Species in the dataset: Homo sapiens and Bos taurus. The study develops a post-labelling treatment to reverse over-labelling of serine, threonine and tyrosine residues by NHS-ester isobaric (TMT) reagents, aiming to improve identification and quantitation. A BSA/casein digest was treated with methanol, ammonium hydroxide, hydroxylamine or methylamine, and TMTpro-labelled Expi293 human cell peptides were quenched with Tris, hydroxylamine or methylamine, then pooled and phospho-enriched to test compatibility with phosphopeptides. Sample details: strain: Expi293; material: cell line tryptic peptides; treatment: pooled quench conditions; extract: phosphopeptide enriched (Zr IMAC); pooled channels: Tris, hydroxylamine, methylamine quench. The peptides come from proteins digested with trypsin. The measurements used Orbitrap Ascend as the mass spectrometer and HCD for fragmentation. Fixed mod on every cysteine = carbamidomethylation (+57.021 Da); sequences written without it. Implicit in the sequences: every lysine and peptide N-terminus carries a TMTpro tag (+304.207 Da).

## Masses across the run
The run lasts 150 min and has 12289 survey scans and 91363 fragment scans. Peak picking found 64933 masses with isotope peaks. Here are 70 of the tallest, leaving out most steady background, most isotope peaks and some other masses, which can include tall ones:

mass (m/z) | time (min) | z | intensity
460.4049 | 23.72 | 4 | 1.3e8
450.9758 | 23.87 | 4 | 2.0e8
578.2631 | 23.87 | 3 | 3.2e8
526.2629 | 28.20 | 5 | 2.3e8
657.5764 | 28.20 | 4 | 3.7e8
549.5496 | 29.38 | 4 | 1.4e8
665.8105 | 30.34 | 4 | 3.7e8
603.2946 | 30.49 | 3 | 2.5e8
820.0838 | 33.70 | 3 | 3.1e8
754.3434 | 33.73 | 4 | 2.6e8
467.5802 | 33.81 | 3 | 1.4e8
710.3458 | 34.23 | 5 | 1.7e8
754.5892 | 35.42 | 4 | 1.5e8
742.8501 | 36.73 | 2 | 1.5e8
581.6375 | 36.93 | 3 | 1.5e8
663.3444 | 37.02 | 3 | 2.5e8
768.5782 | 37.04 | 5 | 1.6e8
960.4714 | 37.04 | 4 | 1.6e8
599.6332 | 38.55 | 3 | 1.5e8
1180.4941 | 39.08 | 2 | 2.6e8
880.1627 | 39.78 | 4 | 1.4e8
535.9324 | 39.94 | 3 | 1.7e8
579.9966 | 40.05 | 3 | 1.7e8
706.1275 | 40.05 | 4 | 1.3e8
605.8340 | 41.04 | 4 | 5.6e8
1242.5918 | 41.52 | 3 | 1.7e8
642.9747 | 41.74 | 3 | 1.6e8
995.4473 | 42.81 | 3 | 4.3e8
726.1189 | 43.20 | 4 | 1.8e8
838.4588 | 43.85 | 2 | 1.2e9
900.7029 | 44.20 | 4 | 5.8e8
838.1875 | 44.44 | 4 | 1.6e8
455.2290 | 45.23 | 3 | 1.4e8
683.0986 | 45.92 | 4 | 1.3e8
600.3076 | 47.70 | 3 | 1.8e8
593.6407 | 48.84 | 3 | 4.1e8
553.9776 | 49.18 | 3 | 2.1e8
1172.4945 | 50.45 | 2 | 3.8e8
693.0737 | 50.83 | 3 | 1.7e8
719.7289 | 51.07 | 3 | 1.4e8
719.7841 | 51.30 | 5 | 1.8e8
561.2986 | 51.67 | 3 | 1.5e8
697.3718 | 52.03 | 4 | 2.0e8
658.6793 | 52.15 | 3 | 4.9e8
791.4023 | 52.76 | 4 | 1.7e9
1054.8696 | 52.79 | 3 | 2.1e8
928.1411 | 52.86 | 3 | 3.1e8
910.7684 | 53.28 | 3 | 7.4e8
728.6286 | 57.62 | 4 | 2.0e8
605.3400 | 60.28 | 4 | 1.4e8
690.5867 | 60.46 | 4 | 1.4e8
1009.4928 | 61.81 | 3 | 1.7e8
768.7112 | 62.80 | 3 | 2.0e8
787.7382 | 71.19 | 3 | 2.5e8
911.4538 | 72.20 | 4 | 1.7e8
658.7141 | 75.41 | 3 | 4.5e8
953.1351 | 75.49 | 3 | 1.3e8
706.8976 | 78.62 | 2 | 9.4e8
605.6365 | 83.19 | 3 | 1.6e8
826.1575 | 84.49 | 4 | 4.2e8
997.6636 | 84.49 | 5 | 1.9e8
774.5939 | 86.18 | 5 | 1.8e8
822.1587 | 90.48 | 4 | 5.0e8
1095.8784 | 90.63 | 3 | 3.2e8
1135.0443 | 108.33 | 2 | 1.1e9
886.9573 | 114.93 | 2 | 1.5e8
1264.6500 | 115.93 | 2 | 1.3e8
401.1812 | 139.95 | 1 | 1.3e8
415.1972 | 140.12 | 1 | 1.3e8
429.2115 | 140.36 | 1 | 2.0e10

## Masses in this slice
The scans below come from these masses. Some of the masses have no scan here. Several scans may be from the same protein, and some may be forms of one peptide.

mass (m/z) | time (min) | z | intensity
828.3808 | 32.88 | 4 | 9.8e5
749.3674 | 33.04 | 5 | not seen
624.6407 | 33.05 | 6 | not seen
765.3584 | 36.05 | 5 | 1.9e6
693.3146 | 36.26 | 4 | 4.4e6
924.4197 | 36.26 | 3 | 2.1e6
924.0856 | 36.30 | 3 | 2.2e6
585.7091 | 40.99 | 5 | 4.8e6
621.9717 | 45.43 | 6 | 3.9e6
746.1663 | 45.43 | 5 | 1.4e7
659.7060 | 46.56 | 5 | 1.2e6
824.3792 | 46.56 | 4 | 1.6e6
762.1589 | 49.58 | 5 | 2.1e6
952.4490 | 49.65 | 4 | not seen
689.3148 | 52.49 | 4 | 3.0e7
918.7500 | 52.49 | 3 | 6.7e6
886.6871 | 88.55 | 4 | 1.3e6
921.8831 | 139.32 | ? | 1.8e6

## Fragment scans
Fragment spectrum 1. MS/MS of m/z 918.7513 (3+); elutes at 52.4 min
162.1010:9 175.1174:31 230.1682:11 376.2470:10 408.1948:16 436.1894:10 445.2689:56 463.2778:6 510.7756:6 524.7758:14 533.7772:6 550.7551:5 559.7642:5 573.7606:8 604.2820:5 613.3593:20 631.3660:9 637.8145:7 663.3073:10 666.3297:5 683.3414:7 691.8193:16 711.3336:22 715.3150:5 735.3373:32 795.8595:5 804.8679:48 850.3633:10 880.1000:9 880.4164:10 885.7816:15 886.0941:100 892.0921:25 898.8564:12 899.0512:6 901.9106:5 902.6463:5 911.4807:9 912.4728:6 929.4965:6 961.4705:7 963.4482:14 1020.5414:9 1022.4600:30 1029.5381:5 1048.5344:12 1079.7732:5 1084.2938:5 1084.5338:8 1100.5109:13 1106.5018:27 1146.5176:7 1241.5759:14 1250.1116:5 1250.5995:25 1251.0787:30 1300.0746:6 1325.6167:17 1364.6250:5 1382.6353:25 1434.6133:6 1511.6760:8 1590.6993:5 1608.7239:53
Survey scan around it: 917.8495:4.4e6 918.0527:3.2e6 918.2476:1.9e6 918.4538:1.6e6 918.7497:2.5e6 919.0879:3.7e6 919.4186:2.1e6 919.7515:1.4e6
Best match: AS(+79.97)PAPGSGHPEGPGAHLDMNSLDR (confidence 0.99)
Ion assignments: 175.1174 y1, 376.2470 b1, 436.1894 internal-PGSGH, 445.2689 b2-H3PO4, 524.7758 b9-H3PO4++, 550.7551 y9++, 573.7606 b9++, 613.3593 b4-H3PO4, 637.8145 b11-H3PO4++, 663.3073 y12++, 666.3297 b12-H3PO4++, 683.3414 a4, 691.8193 y13++, 711.3336 b4, 715.3150 b12++, 735.3373 y6, 795.8595 y15-H2O++, 804.8679 y15++, 850.3633 y7, 886.0941 prec-H3PO4+++, 901.9106 y17++, 911.4807 b8-H3PO4, 961.4705 b18-H3PO4++, 963.4482 y8, 1022.4600 y20++, 1048.5344 b9-H3PO4, 1100.5109 y9, 1106.5018 y22++, 1146.5176 b9, 1241.5759 b23-H3PO4++, 1325.6167 y12, 1364.6250 y13-H2O, 1382.6353 y13, 1511.6760 y14, 1608.7239 y15

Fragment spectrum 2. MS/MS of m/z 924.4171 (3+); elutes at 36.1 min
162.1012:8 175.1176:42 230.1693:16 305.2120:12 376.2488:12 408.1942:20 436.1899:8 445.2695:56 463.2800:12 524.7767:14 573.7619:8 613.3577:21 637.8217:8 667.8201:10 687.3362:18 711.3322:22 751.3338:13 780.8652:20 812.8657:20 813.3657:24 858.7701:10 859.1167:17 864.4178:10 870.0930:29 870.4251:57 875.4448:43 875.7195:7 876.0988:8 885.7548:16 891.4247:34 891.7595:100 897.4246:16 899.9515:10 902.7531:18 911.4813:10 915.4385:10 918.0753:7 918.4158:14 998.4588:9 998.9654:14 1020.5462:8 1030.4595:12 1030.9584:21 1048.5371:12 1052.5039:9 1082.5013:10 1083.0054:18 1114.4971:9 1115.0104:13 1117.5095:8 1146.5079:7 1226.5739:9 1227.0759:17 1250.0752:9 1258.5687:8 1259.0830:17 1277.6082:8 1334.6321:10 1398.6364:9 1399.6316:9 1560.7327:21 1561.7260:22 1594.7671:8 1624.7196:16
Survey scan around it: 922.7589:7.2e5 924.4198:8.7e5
Best match: AS(+79.97)PAPGSGHPEGPGAHLDM(+15.99)NSLDR picked at isotope +1 (confidence 0.90)
Ion assignments: 175.1176 y1, 305.2120 tag ion, 376.2488 b1, 436.1899 internal-PGSGH, 445.2695 b2-H3PO4, 524.7767 b9-H3PO4++, 573.7619 b9++, 613.3577 b4-H3PO4, 637.8217 b11-H3PO4++, 687.3362 y6-CH4SO, 711.3322 b4, 751.3338 y6, 780.8652 y15-CH4SO++, 812.8657 y15++, 813.3657 y15++ iso1, 891.4247 prec-H3PO4+++, 891.7595 prec-H3PO4+++ iso1, 902.7531 prec-CH4SO+++, 911.4813 b8-H3PO4, 918.0753 prec-H2O+++, 918.4158 prec-NH3+++, 998.4588 y20-CH4SO++, 998.9654 y20-CH4SO++ iso1, 1030.4595 y20++, 1030.9584 y20++ iso1, 1048.5371 b9-H3PO4, 1052.5039 y9-CH4SO, 1082.5013 y22-CH4SO++, 1083.0054 y22-CH4SO++ iso1, 1114.4971 y22++, 1146.5079 b9, 1277.6082 y12-CH4SO, 1334.6321 y13-CH4SO, 1398.6364 y13, 1399.6316 y13 iso1, 1560.7327 y15-CH4SO, 1561.7260 y15-CH4SO iso1, 1624.7196 y15

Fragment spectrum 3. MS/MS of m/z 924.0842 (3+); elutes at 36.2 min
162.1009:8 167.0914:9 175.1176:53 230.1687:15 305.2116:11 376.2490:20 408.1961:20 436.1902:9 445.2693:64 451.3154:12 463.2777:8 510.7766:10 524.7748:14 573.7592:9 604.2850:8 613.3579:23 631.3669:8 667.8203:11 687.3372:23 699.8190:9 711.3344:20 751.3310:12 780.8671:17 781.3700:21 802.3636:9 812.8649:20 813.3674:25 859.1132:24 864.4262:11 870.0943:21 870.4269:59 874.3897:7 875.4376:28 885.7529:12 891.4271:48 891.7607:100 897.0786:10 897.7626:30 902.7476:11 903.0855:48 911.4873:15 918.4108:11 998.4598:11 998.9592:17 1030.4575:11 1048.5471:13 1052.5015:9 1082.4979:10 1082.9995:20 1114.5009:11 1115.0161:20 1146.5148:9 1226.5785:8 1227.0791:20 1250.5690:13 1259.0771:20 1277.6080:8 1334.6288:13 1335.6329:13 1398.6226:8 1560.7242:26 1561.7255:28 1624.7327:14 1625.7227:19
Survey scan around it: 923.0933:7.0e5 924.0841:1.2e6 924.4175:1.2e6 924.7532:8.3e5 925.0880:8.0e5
Compared with scan 1, this peptide measures about 16.00 Da heavier. Recurring here: that scan's b1, b4, b9, b9++ and y1. Moved by the same mass, divided by the ion's charge: scan 1's y6 to 751.3310, y13 to 1398.6226, y13++ to 699.8190, y15 to 1624.7327, y15++ to 812.8649.
Best match: AS(+79.97)PAPGSGHPEGPGAHLDM(+15.99)NSLDR (confidence 0.90)
Ion assignments: 175.1176 y1, 305.2116 tag ion, 376.2490 b1, 436.1902 internal-PGSGH, 445.2693 b2-H3PO4, 524.7748 b9-H3PO4++, 573.7592 b9++, 613.3579 b4-H3PO4, 667.8203 y13-CH4SO++, 687.3372 y6-CH4SO, 699.8190 y13++, 711.3344 b4, 751.3310 y6, 780.8671 y15-CH4SO++, 781.3700 y15-CH4SO++ iso1, 802.3636 y7-CH4SO, 812.8649 y15++, 813.3674 y15++ iso1, 891.4271 prec-H3PO4+++, 891.7607 prec-H3PO4+++ iso1, 902.7476 prec-CH4SO+++, 911.4873 b8-H3PO4, 918.4108 prec-NH3+++, 998.4598 y20-CH4SO++, 998.9592 y20-CH4SO++ iso1, 1030.4575 y20++, 1048.5471 b9-H3PO4, 1052.5015 y9-CH4SO, 1082.4979 y22-CH4SO++, 1082.9995 y22-CH4SO++ iso1, 1114.5009 y22++, 1146.5148 b9, 1277.6080 y12-CH4SO, 1334.6288 y13-CH4SO, 1335.6329 y13-CH4SO iso1, 1398.6226 y13, 1560.7242 y15-CH4SO, 1561.7255 y15-CH4SO iso1, 1624.7327 y15, 1625.7227 y15 iso1

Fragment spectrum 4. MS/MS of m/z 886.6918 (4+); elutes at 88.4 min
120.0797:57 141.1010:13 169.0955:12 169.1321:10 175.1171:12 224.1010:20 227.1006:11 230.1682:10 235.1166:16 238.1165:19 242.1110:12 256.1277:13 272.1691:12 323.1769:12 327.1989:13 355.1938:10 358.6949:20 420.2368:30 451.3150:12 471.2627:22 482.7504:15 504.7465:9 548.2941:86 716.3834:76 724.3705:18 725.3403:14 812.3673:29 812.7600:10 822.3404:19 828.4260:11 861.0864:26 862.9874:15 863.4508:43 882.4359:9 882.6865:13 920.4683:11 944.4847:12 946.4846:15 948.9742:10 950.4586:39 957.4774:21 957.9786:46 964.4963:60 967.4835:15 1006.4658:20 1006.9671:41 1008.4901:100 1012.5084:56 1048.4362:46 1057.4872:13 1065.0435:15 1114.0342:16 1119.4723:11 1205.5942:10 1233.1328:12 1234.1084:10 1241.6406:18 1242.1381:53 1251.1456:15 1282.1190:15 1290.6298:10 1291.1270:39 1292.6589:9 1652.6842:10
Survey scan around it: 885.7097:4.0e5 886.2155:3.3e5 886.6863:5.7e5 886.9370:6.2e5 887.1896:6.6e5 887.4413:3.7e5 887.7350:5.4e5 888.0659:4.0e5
Best match: DQPAFTPSGILTPHALGSRNS(+79.97)PGSQVASNPR (confidence 0.70); alternatively DQPAFTPSGILTPHALGS(+79.97)RNSPGSQVASNPR (confidence 0.15)
The fragments leave the site open.
Ion assignments for the first candidate: 120.0797 immonium F, 175.1171 y1, 224.1010 internal-PSG-H2O, 242.1110 internal-PSG, 272.1691 y2, 355.1938 internal-PSGI, 420.2368 b1, 548.2941 b2, 716.3834 b4, 863.4508 b5, 882.4359 prec-NH3++++, 882.6865 prec-NH3++++ iso1, 946.4846 b6-H2O, 957.4774 y19-H3PO4++, 957.9786 y19-H3PO4++ iso1, 964.4963 b6, 1006.4658 y19++, 1006.9671 y19++ iso1, 1012.5084 y10, 1205.5942 b9, 1241.6406 y25-H3PO4++, 1282.1190 y25-NH3++, 1290.6298 y25++

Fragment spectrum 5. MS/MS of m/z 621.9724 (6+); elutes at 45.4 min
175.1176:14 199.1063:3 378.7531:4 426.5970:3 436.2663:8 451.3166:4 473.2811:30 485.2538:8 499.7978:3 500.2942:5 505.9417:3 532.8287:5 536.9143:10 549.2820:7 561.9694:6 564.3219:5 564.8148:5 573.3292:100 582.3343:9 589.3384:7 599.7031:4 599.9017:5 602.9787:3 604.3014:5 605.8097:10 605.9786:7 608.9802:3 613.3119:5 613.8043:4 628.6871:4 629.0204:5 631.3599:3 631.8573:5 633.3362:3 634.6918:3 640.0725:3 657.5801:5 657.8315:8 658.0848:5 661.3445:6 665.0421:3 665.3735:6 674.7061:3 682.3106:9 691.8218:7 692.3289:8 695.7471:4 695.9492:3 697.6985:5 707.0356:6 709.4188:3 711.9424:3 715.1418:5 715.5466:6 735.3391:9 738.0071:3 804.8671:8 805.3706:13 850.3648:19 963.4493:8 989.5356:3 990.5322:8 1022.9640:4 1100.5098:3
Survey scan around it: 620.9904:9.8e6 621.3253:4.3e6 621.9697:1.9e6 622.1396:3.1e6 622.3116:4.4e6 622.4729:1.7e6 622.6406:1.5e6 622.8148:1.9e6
Compared with scan 1, the neutral mass is about 972.56 Da heavier. The peaks in common include that scan's y1, y6, y7, y8, y9, y13++ and y15++.
Best match: KTPEGRAS(+79.97)PAPGSGHPEGPGAHLDMNSLDR (confidence 0.75); alternatively KT(+79.97)PEGRASPAPGSGHPEGPGAHLDMNSLDR (confidence 0.10); alternatively KTPEGRASPAPGS(+79.97)GHPEGPGAHLDMNSLDR (confidence 0.05)
The fragments leave the site open.
Ion assignments for the first candidate: 175.1176 y1, 426.5970 b6+++, 505.9417 b8+++, 532.8287 b4++, 536.9143 y15+++, 561.9694 b10+++, 604.3014 y5, 661.3445 b14+++, 691.8218 y13++, 692.3289 y13++ iso1, 707.0356 b15+++, 709.4188 b8-H3PO4++, 735.3391 y6, 738.0071 y22+++, 804.8671 y15++, 805.3706 y15++ iso1, 850.3648 y7, 963.4493 y8, 1100.5098 y9

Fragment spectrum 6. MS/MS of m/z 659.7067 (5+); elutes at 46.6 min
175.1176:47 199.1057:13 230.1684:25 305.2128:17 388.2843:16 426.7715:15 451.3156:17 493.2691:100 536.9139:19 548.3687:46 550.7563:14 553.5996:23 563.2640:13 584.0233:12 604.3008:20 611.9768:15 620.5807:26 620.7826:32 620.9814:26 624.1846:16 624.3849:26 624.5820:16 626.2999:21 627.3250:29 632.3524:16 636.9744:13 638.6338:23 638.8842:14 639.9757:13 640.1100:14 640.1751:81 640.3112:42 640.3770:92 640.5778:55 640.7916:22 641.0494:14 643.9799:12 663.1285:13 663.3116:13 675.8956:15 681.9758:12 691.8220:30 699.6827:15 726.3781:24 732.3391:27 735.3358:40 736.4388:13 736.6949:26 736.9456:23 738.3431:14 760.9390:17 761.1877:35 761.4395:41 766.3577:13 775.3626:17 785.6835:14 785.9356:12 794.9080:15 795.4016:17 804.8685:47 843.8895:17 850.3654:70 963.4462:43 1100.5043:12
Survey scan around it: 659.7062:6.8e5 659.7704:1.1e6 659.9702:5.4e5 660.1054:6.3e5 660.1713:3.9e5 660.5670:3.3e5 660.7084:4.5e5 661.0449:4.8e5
Compared with scan 1, this peptide measures about 540.27 Da heavier. Recurring here: scan 1's y6, y7, y8, y9, y9++, y12++, y13++ and y15++. Moved by the same mass, divided by the ion's charge: scan 1's b9++ to 843.8895 (b14++ here).
Best match: TPEGRAS(+79.97)PAPGSGHPEGPGAHLDMNSLDR (confidence 0.80); alternatively T(+79.97)PEGRASPAPGSGHPEGPGAHLDMNSLDR (confidence 0.05)
The fragments leave the site open.
Ion assignments for the first candidate: 175.1176 y1, 305.2128 tag ion, 493.2691 b7-H3PO4++, 536.9139 y15+++, 550.7563 y9++, 604.3008 y5, 626.2999 b9++, 632.3524 b3, 640.1100 prec-H3PO4^5, 640.3112 prec-H3PO4^5 iso1, 663.3116 y12++, 681.9758 y20+++, 691.8220 y13++, 726.3781 b13-H3PO4++, 732.3391 b20+++, 735.3358 y6, 738.3431 b12-NH3++, 766.3577 b13-H2O++, 775.3626 b13++, 794.9080 b14-H3PO4++, 804.8685 y15++, 843.8895 b14++, 850.3654 y7, 963.4462 y8, 1100.5043 y9

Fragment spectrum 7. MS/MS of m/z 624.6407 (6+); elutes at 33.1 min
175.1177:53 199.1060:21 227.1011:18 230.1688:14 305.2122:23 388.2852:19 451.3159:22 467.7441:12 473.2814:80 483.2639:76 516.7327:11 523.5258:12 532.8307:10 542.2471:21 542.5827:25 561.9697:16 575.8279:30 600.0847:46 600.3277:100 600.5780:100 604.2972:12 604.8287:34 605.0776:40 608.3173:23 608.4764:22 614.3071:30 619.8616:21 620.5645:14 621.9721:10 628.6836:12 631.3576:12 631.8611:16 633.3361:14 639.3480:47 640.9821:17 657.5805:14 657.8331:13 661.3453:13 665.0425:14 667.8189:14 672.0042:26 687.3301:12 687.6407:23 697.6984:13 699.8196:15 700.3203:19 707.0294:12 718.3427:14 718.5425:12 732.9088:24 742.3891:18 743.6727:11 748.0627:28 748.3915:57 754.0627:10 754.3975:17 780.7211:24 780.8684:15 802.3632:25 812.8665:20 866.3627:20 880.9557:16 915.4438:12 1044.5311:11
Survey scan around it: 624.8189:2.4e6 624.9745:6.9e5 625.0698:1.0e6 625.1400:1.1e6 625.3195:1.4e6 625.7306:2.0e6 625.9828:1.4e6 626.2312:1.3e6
Against scan 3, the neutral mass is about 972.57 Da heavier. The peaks in common include that scan's y1, y13++ and y15++.
Best match: KTPEGRAS(+79.97)PAPGSGHPEGPGAHLDM(+15.99)NSLDR (confidence 0.70); alternatively KTPEGRASPAPGS(+79.97)GHPEGPGAHLDM(+15.99)NSLDR (confidence 0.15)
The fragments leave the site open.
Ion assignments for the first candidate: 175.1177 y1, 305.2122 tag ion, 532.8307 b4++, 542.2471 y15+++, 542.5827 y15+++ iso1, 561.9697 b10+++, 604.2972 y5, 661.3453 b14+++, 667.8189 y13-CH4SO++, 699.8196 y13++, 700.3203 y13++ iso1, 707.0294 b15+++, 780.8684 y15-CH4SO++, 802.3632 y7-CH4SO, 812.8665 y15++, 866.3627 y7, 915.4438 y8-CH4SO

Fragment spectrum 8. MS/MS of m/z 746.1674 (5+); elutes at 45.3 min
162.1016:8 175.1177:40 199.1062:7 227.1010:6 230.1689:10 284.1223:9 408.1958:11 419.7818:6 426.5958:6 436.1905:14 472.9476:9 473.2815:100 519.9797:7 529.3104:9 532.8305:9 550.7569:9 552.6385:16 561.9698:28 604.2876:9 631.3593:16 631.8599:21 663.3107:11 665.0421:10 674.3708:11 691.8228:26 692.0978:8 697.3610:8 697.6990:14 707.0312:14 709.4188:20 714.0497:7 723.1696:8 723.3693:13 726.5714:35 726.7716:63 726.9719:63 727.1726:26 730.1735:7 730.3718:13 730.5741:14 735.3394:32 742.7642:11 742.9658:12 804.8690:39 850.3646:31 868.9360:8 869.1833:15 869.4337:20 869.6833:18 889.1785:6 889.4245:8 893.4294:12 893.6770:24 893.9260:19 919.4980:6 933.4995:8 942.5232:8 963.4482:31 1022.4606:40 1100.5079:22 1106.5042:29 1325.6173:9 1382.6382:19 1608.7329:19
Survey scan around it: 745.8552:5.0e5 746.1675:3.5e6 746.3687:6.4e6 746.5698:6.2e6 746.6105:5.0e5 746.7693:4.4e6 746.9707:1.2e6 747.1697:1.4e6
Compared with scan 1, the neutral mass is about 972.57 Da heavier. Recurring here: scan 1's y12, y12++, y13, y13++, y15, y15++, y20++ and y22++.
Best match: KTPEGRAS(+79.97)PAPGSGHPEGPGAHLDMNSLDR (confidence 0.98)
Ion assignments: 175.1177 y1, 199.1062 internal-TP, 227.1010 internal-PE, 284.1223 internal-PEG, 419.7818 b2++, 426.5958 b6+++, 436.1905 internal-PGSGH, 532.8305 b4++, 550.7569 y9++, 561.9698 b10+++, 663.3107 y12++, 691.8228 y13++, 707.0312 b15+++, 709.4188 b8-H3PO4++, 726.5714 prec-H3PO4^5, 726.7716 prec-H3PO4^5 iso1, 726.9719 prec-H3PO4^5 iso2, 727.1726 prec-H3PO4^5 iso3, 735.3394 y6, 742.7642 prec-NH3^5, 742.9658 prec-NH3^5 iso1, 804.8690 y15++, 850.3646 y7, 942.5232 b14-H3PO4++, 963.4482 y8, 1022.4606 y20++, 1100.5079 y9, 1106.5042 y22++, 1325.6173 y12, 1382.6382 y13, 1608.7329 y15

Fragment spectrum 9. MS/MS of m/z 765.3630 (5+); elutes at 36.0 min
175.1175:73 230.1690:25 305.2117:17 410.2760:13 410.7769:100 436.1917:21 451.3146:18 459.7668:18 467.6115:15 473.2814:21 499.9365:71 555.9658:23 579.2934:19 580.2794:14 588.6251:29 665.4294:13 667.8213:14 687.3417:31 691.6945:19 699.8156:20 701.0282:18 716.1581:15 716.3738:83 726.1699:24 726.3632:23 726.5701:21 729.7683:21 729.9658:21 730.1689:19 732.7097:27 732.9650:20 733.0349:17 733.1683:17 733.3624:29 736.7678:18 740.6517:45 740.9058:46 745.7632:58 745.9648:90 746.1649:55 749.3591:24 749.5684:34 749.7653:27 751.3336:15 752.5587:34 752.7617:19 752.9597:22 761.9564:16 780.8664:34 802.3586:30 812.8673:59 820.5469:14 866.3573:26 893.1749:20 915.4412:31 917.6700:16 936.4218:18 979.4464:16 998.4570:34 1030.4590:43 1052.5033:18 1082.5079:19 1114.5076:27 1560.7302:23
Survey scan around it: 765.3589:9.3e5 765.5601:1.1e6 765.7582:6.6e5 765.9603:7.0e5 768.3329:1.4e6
Compared with scan 3, the neutral mass is about 1052.55 Da heavier. Recurring here: that scan's y1, y6, y13++, y15++, y20++ and y22++.
Best match: KT(+79.97)PEGRAS(+79.97)PAPGSGHPEGPGAHLDM(+15.99)NSLDR (confidence 0.90)
Ion assignments: 175.1175 y1, 305.2117 tag ion, 410.7769 b2-H3PO4++, 436.1917 internal-PGSGH, 459.7668 b2++, 588.6251 b10+++, 667.8213 y13-CH4SO++, 687.3417 y6-CH4SO, 699.8156 y13++, 745.7632 prec-H3PO4^5, 745.9648 prec-H3PO4^5 iso1, 746.1649 prec-H3PO4^5 iso2, 751.3336 y6, 752.5587 prec-CH4SO^5, 752.7617 prec-CH4SO^5 iso1, 752.9597 prec-CH4SO^5 iso2, 761.9564 prec-NH3^5, 780.8664 y15-CH4SO++, 802.3586 y7-CH4SO, 812.8673 y15++, 820.5469 b2-H3PO4, 866.3573 y7, 915.4412 y8-CH4SO, 979.4464 y8, 998.4570 y20-CH4SO++, 1030.4590 y20++, 1052.5033 y9-CH4SO, 1082.5079 y22-CH4SO++, 1114.5076 y22++, 1560.7302 y15-CH4SO

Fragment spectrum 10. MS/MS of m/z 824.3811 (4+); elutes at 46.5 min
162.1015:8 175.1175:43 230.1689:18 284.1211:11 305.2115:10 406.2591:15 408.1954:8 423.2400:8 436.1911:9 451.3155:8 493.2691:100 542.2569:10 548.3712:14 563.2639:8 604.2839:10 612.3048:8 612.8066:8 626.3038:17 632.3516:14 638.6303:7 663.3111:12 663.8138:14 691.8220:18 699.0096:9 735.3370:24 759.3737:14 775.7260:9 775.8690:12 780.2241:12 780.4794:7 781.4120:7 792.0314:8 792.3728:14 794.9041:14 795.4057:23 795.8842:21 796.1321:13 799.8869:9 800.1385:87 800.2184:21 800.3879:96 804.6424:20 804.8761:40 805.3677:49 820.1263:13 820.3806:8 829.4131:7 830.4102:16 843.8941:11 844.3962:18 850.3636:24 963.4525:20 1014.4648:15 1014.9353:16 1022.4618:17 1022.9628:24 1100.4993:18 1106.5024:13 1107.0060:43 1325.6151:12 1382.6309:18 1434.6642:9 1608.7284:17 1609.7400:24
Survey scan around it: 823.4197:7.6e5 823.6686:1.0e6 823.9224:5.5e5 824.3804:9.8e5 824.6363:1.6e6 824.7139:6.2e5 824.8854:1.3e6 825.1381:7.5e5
Relative to scan 8, the neutral mass is about 432.31 Da lighter. Shared peaks include scan 8's y12, y12++, y13, y13++, y15, y15++, y20++ and y22++.
Best match: TPEGRAS(+79.97)PAPGSGHPEGPGAHLDMNSLDR (confidence 0.90)
Ion assignments: 175.1175 y1, 284.1211 internal-PEG, 305.2115 tag ion, 406.2591 b1, 423.2400 b5++, 436.1911 internal-PGSGH, 493.2691 b7-H3PO4++, 542.2569 b7++, 626.3038 b9++, 632.3516 b3, 663.3111 y12++, 663.8138 y12++ iso1, 691.8220 y13++, 735.3370 y6, 794.9041 b14-H3PO4++, 795.4057 b14-H3PO4++ iso1, 799.8869 prec-H3PO4++++, 804.8761 y15++, 820.1263 prec-NH3++++, 820.3806 prec-NH3++++ iso1, 843.8941 b14++, 844.3962 b14++ iso1, 850.3636 y7, 963.4525 y8, 1022.4618 y20++, 1022.9628 y20++ iso1, 1100.4993 y9, 1106.5024 y22++, 1325.6151 y12, 1382.6309 y13, 1608.7284 y15, 1609.7400 y15 iso1

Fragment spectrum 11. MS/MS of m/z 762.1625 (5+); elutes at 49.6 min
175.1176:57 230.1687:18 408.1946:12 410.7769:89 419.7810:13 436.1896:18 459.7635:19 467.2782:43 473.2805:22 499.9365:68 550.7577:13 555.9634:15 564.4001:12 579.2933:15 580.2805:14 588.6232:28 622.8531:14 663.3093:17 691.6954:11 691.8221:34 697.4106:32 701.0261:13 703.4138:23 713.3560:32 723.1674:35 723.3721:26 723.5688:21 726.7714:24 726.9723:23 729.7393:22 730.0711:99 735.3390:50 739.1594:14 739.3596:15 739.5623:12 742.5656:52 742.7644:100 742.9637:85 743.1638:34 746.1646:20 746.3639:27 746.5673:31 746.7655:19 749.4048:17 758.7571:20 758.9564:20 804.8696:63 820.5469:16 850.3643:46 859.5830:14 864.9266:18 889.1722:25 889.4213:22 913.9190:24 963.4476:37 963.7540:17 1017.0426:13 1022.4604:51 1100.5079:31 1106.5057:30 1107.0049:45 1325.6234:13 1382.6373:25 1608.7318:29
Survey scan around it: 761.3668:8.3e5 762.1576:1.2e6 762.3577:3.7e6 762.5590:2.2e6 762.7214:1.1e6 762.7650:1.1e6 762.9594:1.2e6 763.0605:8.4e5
Relative to scan 8, this peptide measures about 79.98 Da heavier. Shared peaks include scan 8's y12, y12++, y13, y13++, y15, y15++, y20++ and y22++. Shifted by that mass, divided by the ion's charge: that scan's b2++ to 459.7635, b10+++ to 588.6232.
Best match: KT(+79.97)PEGRAS(+79.97)PAPGSGHPEGPGAHLDMNSLDR (confidence 0.90)
Ion assignments: 175.1176 y1, 410.7769 b2-H3PO4++, 436.1896 internal-PGSGH, 459.7635 b2++, 550.7577 y9++, 588.6232 b10+++, 663.3093 y12++, 691.8221 y13++, 735.3390 y6, 742.5656 prec-H3PO4^5, 742.7644 prec-H3PO4^5 iso1, 742.9637 prec-H3PO4^5 iso2, 743.1638 prec-H3PO4^5 iso3, 749.4048 b8-H3PO4++, 758.7571 prec-NH3^5, 758.9564 prec-NH3^5 iso1, 804.8696 y15++, 820.5469 b2-H3PO4, 850.3643 y7, 963.4476 y8, 963.7540 y28+++, 1022.4604 y20++, 1100.5079 y9, 1106.5057 y22++, 1107.0049 y22++ iso1, 1325.6234 y12, 1382.6373 y13, 1608.7318 y15

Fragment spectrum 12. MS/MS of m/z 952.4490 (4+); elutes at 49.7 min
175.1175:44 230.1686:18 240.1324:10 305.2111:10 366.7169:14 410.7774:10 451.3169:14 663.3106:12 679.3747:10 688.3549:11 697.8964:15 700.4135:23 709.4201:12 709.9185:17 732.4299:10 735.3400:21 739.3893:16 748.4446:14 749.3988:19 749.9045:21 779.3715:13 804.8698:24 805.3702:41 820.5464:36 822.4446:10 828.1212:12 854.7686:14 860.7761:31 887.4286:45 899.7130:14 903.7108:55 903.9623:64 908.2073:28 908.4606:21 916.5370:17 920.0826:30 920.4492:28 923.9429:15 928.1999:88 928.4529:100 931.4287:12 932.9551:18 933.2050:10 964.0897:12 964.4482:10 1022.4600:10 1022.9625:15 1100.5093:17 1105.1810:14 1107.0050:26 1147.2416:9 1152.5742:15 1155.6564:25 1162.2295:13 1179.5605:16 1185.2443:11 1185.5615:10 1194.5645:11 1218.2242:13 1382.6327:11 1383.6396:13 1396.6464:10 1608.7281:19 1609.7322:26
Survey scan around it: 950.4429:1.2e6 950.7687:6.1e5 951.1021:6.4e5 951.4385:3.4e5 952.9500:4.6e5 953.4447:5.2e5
The same neutral mass as scan 11, at another charge and at about the same time. Recurring here: scan 11's y1, y6, y9, y12++, y13, y15, y15++ and y20++.
Best match: KT(+79.97)PEGRAS(+79.97)PAPGSGHPEGPGAHLDMNSLDR (confidence 0.85)
Ion assignments: 175.1175 y1, 305.2111 tag ion, 410.7774 b2-H3PO4++, 663.3106 y12++, 679.3747 b6++, 735.3400 y6, 749.3988 b8-H3PO4++, 749.9045 b8-H3PO4++ iso1, 804.8698 y15++, 805.3702 y15++ iso1, 820.5464 b2-H3PO4, 1022.4600 y20++, 1022.9625 y20++ iso1, 1100.5093 y9, 1382.6327 y13, 1383.6396 y13 iso1, 1608.7281 y15, 1609.7322 y15 iso1

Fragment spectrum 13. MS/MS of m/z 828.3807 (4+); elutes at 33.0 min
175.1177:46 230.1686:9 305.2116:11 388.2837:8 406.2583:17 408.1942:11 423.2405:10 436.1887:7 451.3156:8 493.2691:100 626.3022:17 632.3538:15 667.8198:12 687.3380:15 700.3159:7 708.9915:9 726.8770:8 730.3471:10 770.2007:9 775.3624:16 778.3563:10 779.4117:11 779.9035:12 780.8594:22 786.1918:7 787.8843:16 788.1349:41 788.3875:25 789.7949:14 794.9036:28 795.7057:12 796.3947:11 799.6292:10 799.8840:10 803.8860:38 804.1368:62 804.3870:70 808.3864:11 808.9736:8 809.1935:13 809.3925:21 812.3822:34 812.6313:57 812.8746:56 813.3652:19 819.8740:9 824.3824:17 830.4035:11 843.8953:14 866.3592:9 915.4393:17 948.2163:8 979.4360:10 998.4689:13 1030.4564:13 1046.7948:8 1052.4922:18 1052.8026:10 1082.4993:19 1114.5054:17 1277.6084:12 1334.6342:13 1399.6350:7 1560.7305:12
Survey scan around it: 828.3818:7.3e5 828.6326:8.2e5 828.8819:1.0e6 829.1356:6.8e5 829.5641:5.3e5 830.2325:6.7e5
Against scan 10, this peptide measures about 16.00 Da heavier. Recurring here: scan 10's b1, b3, b5++, b9++, b14++ and y1. Shifted by that mass, divided by the ion's charge: that scan's y7 to 866.3592, y8 to 979.4360, y15++ to 812.8746, y20++ to 1030.4564, y22++ to 1114.5054.
Best match: TPEGRAS(+79.97)PAPGSGHPEGPGAHLDM(+15.99)NSLDR (confidence 0.90)
Ion assignments: 175.1177 y1, 305.2116 tag ion, 406.2583 b1, 423.2405 b5++, 436.1887 internal-PGSGH, 493.2691 b7-H3PO4++, 626.3022 b9++, 632.3538 b3, 687.3380 y6-CH4SO, 775.3624 b13++, 794.9036 b14-H3PO4++, 803.8860 prec-H3PO4++++, 804.1368 prec-H3PO4++++ iso1, 804.3870 prec-H3PO4++++ iso2, 812.3822 prec-CH4SO++++, 812.6313 prec-CH4SO++++ iso1, 812.8746 y15++, 843.8953 b14++, 866.3592 y7, 979.4360 y8, 1030.4564 y20++, 1082.4993 y22-CH4SO++, 1114.5054 y22++, 1277.6084 y12-CH4SO, 1334.6342 y13-CH4SO, 1560.7305 y15-CH4SO

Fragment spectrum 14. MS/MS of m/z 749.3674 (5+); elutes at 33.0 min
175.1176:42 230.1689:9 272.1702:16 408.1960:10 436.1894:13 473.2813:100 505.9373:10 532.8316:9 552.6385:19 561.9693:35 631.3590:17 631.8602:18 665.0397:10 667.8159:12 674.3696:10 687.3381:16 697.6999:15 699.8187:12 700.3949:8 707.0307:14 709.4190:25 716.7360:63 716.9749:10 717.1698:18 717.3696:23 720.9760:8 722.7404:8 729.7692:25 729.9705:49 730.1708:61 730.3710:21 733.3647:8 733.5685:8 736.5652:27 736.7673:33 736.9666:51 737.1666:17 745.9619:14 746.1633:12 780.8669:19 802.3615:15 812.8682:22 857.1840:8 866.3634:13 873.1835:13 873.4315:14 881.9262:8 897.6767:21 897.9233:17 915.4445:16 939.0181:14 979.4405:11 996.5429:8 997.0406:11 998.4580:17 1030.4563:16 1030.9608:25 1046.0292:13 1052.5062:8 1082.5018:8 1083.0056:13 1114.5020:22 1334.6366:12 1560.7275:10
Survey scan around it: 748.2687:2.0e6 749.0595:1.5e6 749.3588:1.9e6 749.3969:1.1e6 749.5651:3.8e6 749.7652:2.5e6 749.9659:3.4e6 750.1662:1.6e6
Relative to scan 9, this peptide measures about 79.98 Da lighter. Recurring here: that scan's y1, y7, y8, y13++, y15++, y20++ and y22++. Shifted by that mass, divided by the ion's charge: that scan's b10+++ to 561.9693.
Best match: KTPEGRAS(+79.97)PAPGSGHPEGPGAHLDM(+15.99)NSLDR (confidence 0.85)
Ion assignments: 175.1176 y1, 436.1894 internal-PGSGH, 505.9373 b8+++, 532.8316 b4++, 561.9693 b10+++, 667.8159 y13-CH4SO++, 687.3381 y6-CH4SO, 699.8187 y13++, 707.0307 b15+++, 709.4190 b8-H3PO4++, 729.7692 prec-H3PO4^5, 729.9705 prec-H3PO4^5 iso1, 730.1708 prec-H3PO4^5 iso2, 730.3710 prec-H3PO4^5 iso3, 736.5652 prec-CH4SO^5, 736.7673 prec-CH4SO^5 iso1, 736.9666 prec-CH4SO^5 iso2, 737.1666 prec-CH4SO^5 iso3, 745.9619 prec-NH3^5, 746.1633 prec-NH3^5 iso1, 780.8669 y15-CH4SO++, 802.3615 y7-CH4SO, 812.8682 y15++, 866.3634 y7, 915.4445 y8-CH4SO, 979.4405 y8, 998.4580 y20-CH4SO++, 1030.4563 y20++, 1030.9608 y20++ iso1, 1052.5062 y9-CH4SO, 1082.5018 y22-CH4SO++, 1083.0056 y22-CH4SO++ iso1, 1114.5020 y22++, 1334.6366 y13-CH4SO, 1560.7275 y15-CH4SO

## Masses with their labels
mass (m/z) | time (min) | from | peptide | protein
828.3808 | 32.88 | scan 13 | TPEGRAS(+79.97)PAPGSGHPEGPGAHLDM(+15.99)NSLDR | TOMM70
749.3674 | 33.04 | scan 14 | KTPEGRAS(+79.97)PAPGSGHPEGPGAHLDM(+15.99)NSLDR | TOMM70
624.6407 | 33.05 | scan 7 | KTPEGRAS(+79.97)PAPGSGHPEGPGAHLDM(+15.99)NSLDR (site uncertain) | TOMM70
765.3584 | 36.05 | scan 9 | KT(+79.97)PEGRAS(+79.97)PAPGSGHPEGPGAHLDM(+15.99)NSLDR | TOMM70
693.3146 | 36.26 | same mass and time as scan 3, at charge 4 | AS(+79.97)PAPGSGHPEGPGAHLDM(+15.99)NSLDR | TOMM70
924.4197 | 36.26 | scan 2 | AS(+79.97)PAPGSGHPEGPGAHLDM(+15.99)NSLDR picked at isotope +1 | TOMM70
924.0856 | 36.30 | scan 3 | AS(+79.97)PAPGSGHPEGPGAHLDM(+15.99)NSLDR | TOMM70
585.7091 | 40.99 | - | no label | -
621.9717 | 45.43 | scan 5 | KTPEGRAS(+79.97)PAPGSGHPEGPGAHLDMNSLDR (site uncertain) | TOMM70
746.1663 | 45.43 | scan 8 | KTPEGRAS(+79.97)PAPGSGHPEGPGAHLDMNSLDR | TOMM70
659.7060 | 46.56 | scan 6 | TPEGRAS(+79.97)PAPGSGHPEGPGAHLDMNSLDR (site uncertain) | TOMM70
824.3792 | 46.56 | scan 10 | TPEGRAS(+79.97)PAPGSGHPEGPGAHLDMNSLDR | TOMM70
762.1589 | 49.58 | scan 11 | KT(+79.97)PEGRAS(+79.97)PAPGSGHPEGPGAHLDMNSLDR | TOMM70
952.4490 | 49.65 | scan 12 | KT(+79.97)PEGRAS(+79.97)PAPGSGHPEGPGAHLDMNSLDR | TOMM70
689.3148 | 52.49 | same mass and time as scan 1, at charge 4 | AS(+79.97)PAPGSGHPEGPGAHLDMNSLDR | TOMM70
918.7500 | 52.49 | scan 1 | AS(+79.97)PAPGSGHPEGPGAHLDMNSLDR | TOMM70
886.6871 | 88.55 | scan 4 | DQPAFTPSGILTPHALGSRNS(+79.97)PGSQVASNPR (site uncertain) | XRN2
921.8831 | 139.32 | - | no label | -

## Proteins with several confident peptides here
- Scans 1, 2, 3, 5, 6, 7, 8, 9, 10, 11, 12, 13 and 14: 3 peptides of Mitochondrial import receptor subunit TOM70 (TOMM70, O94826). These scans cover residues 84-113 of its 608 residues.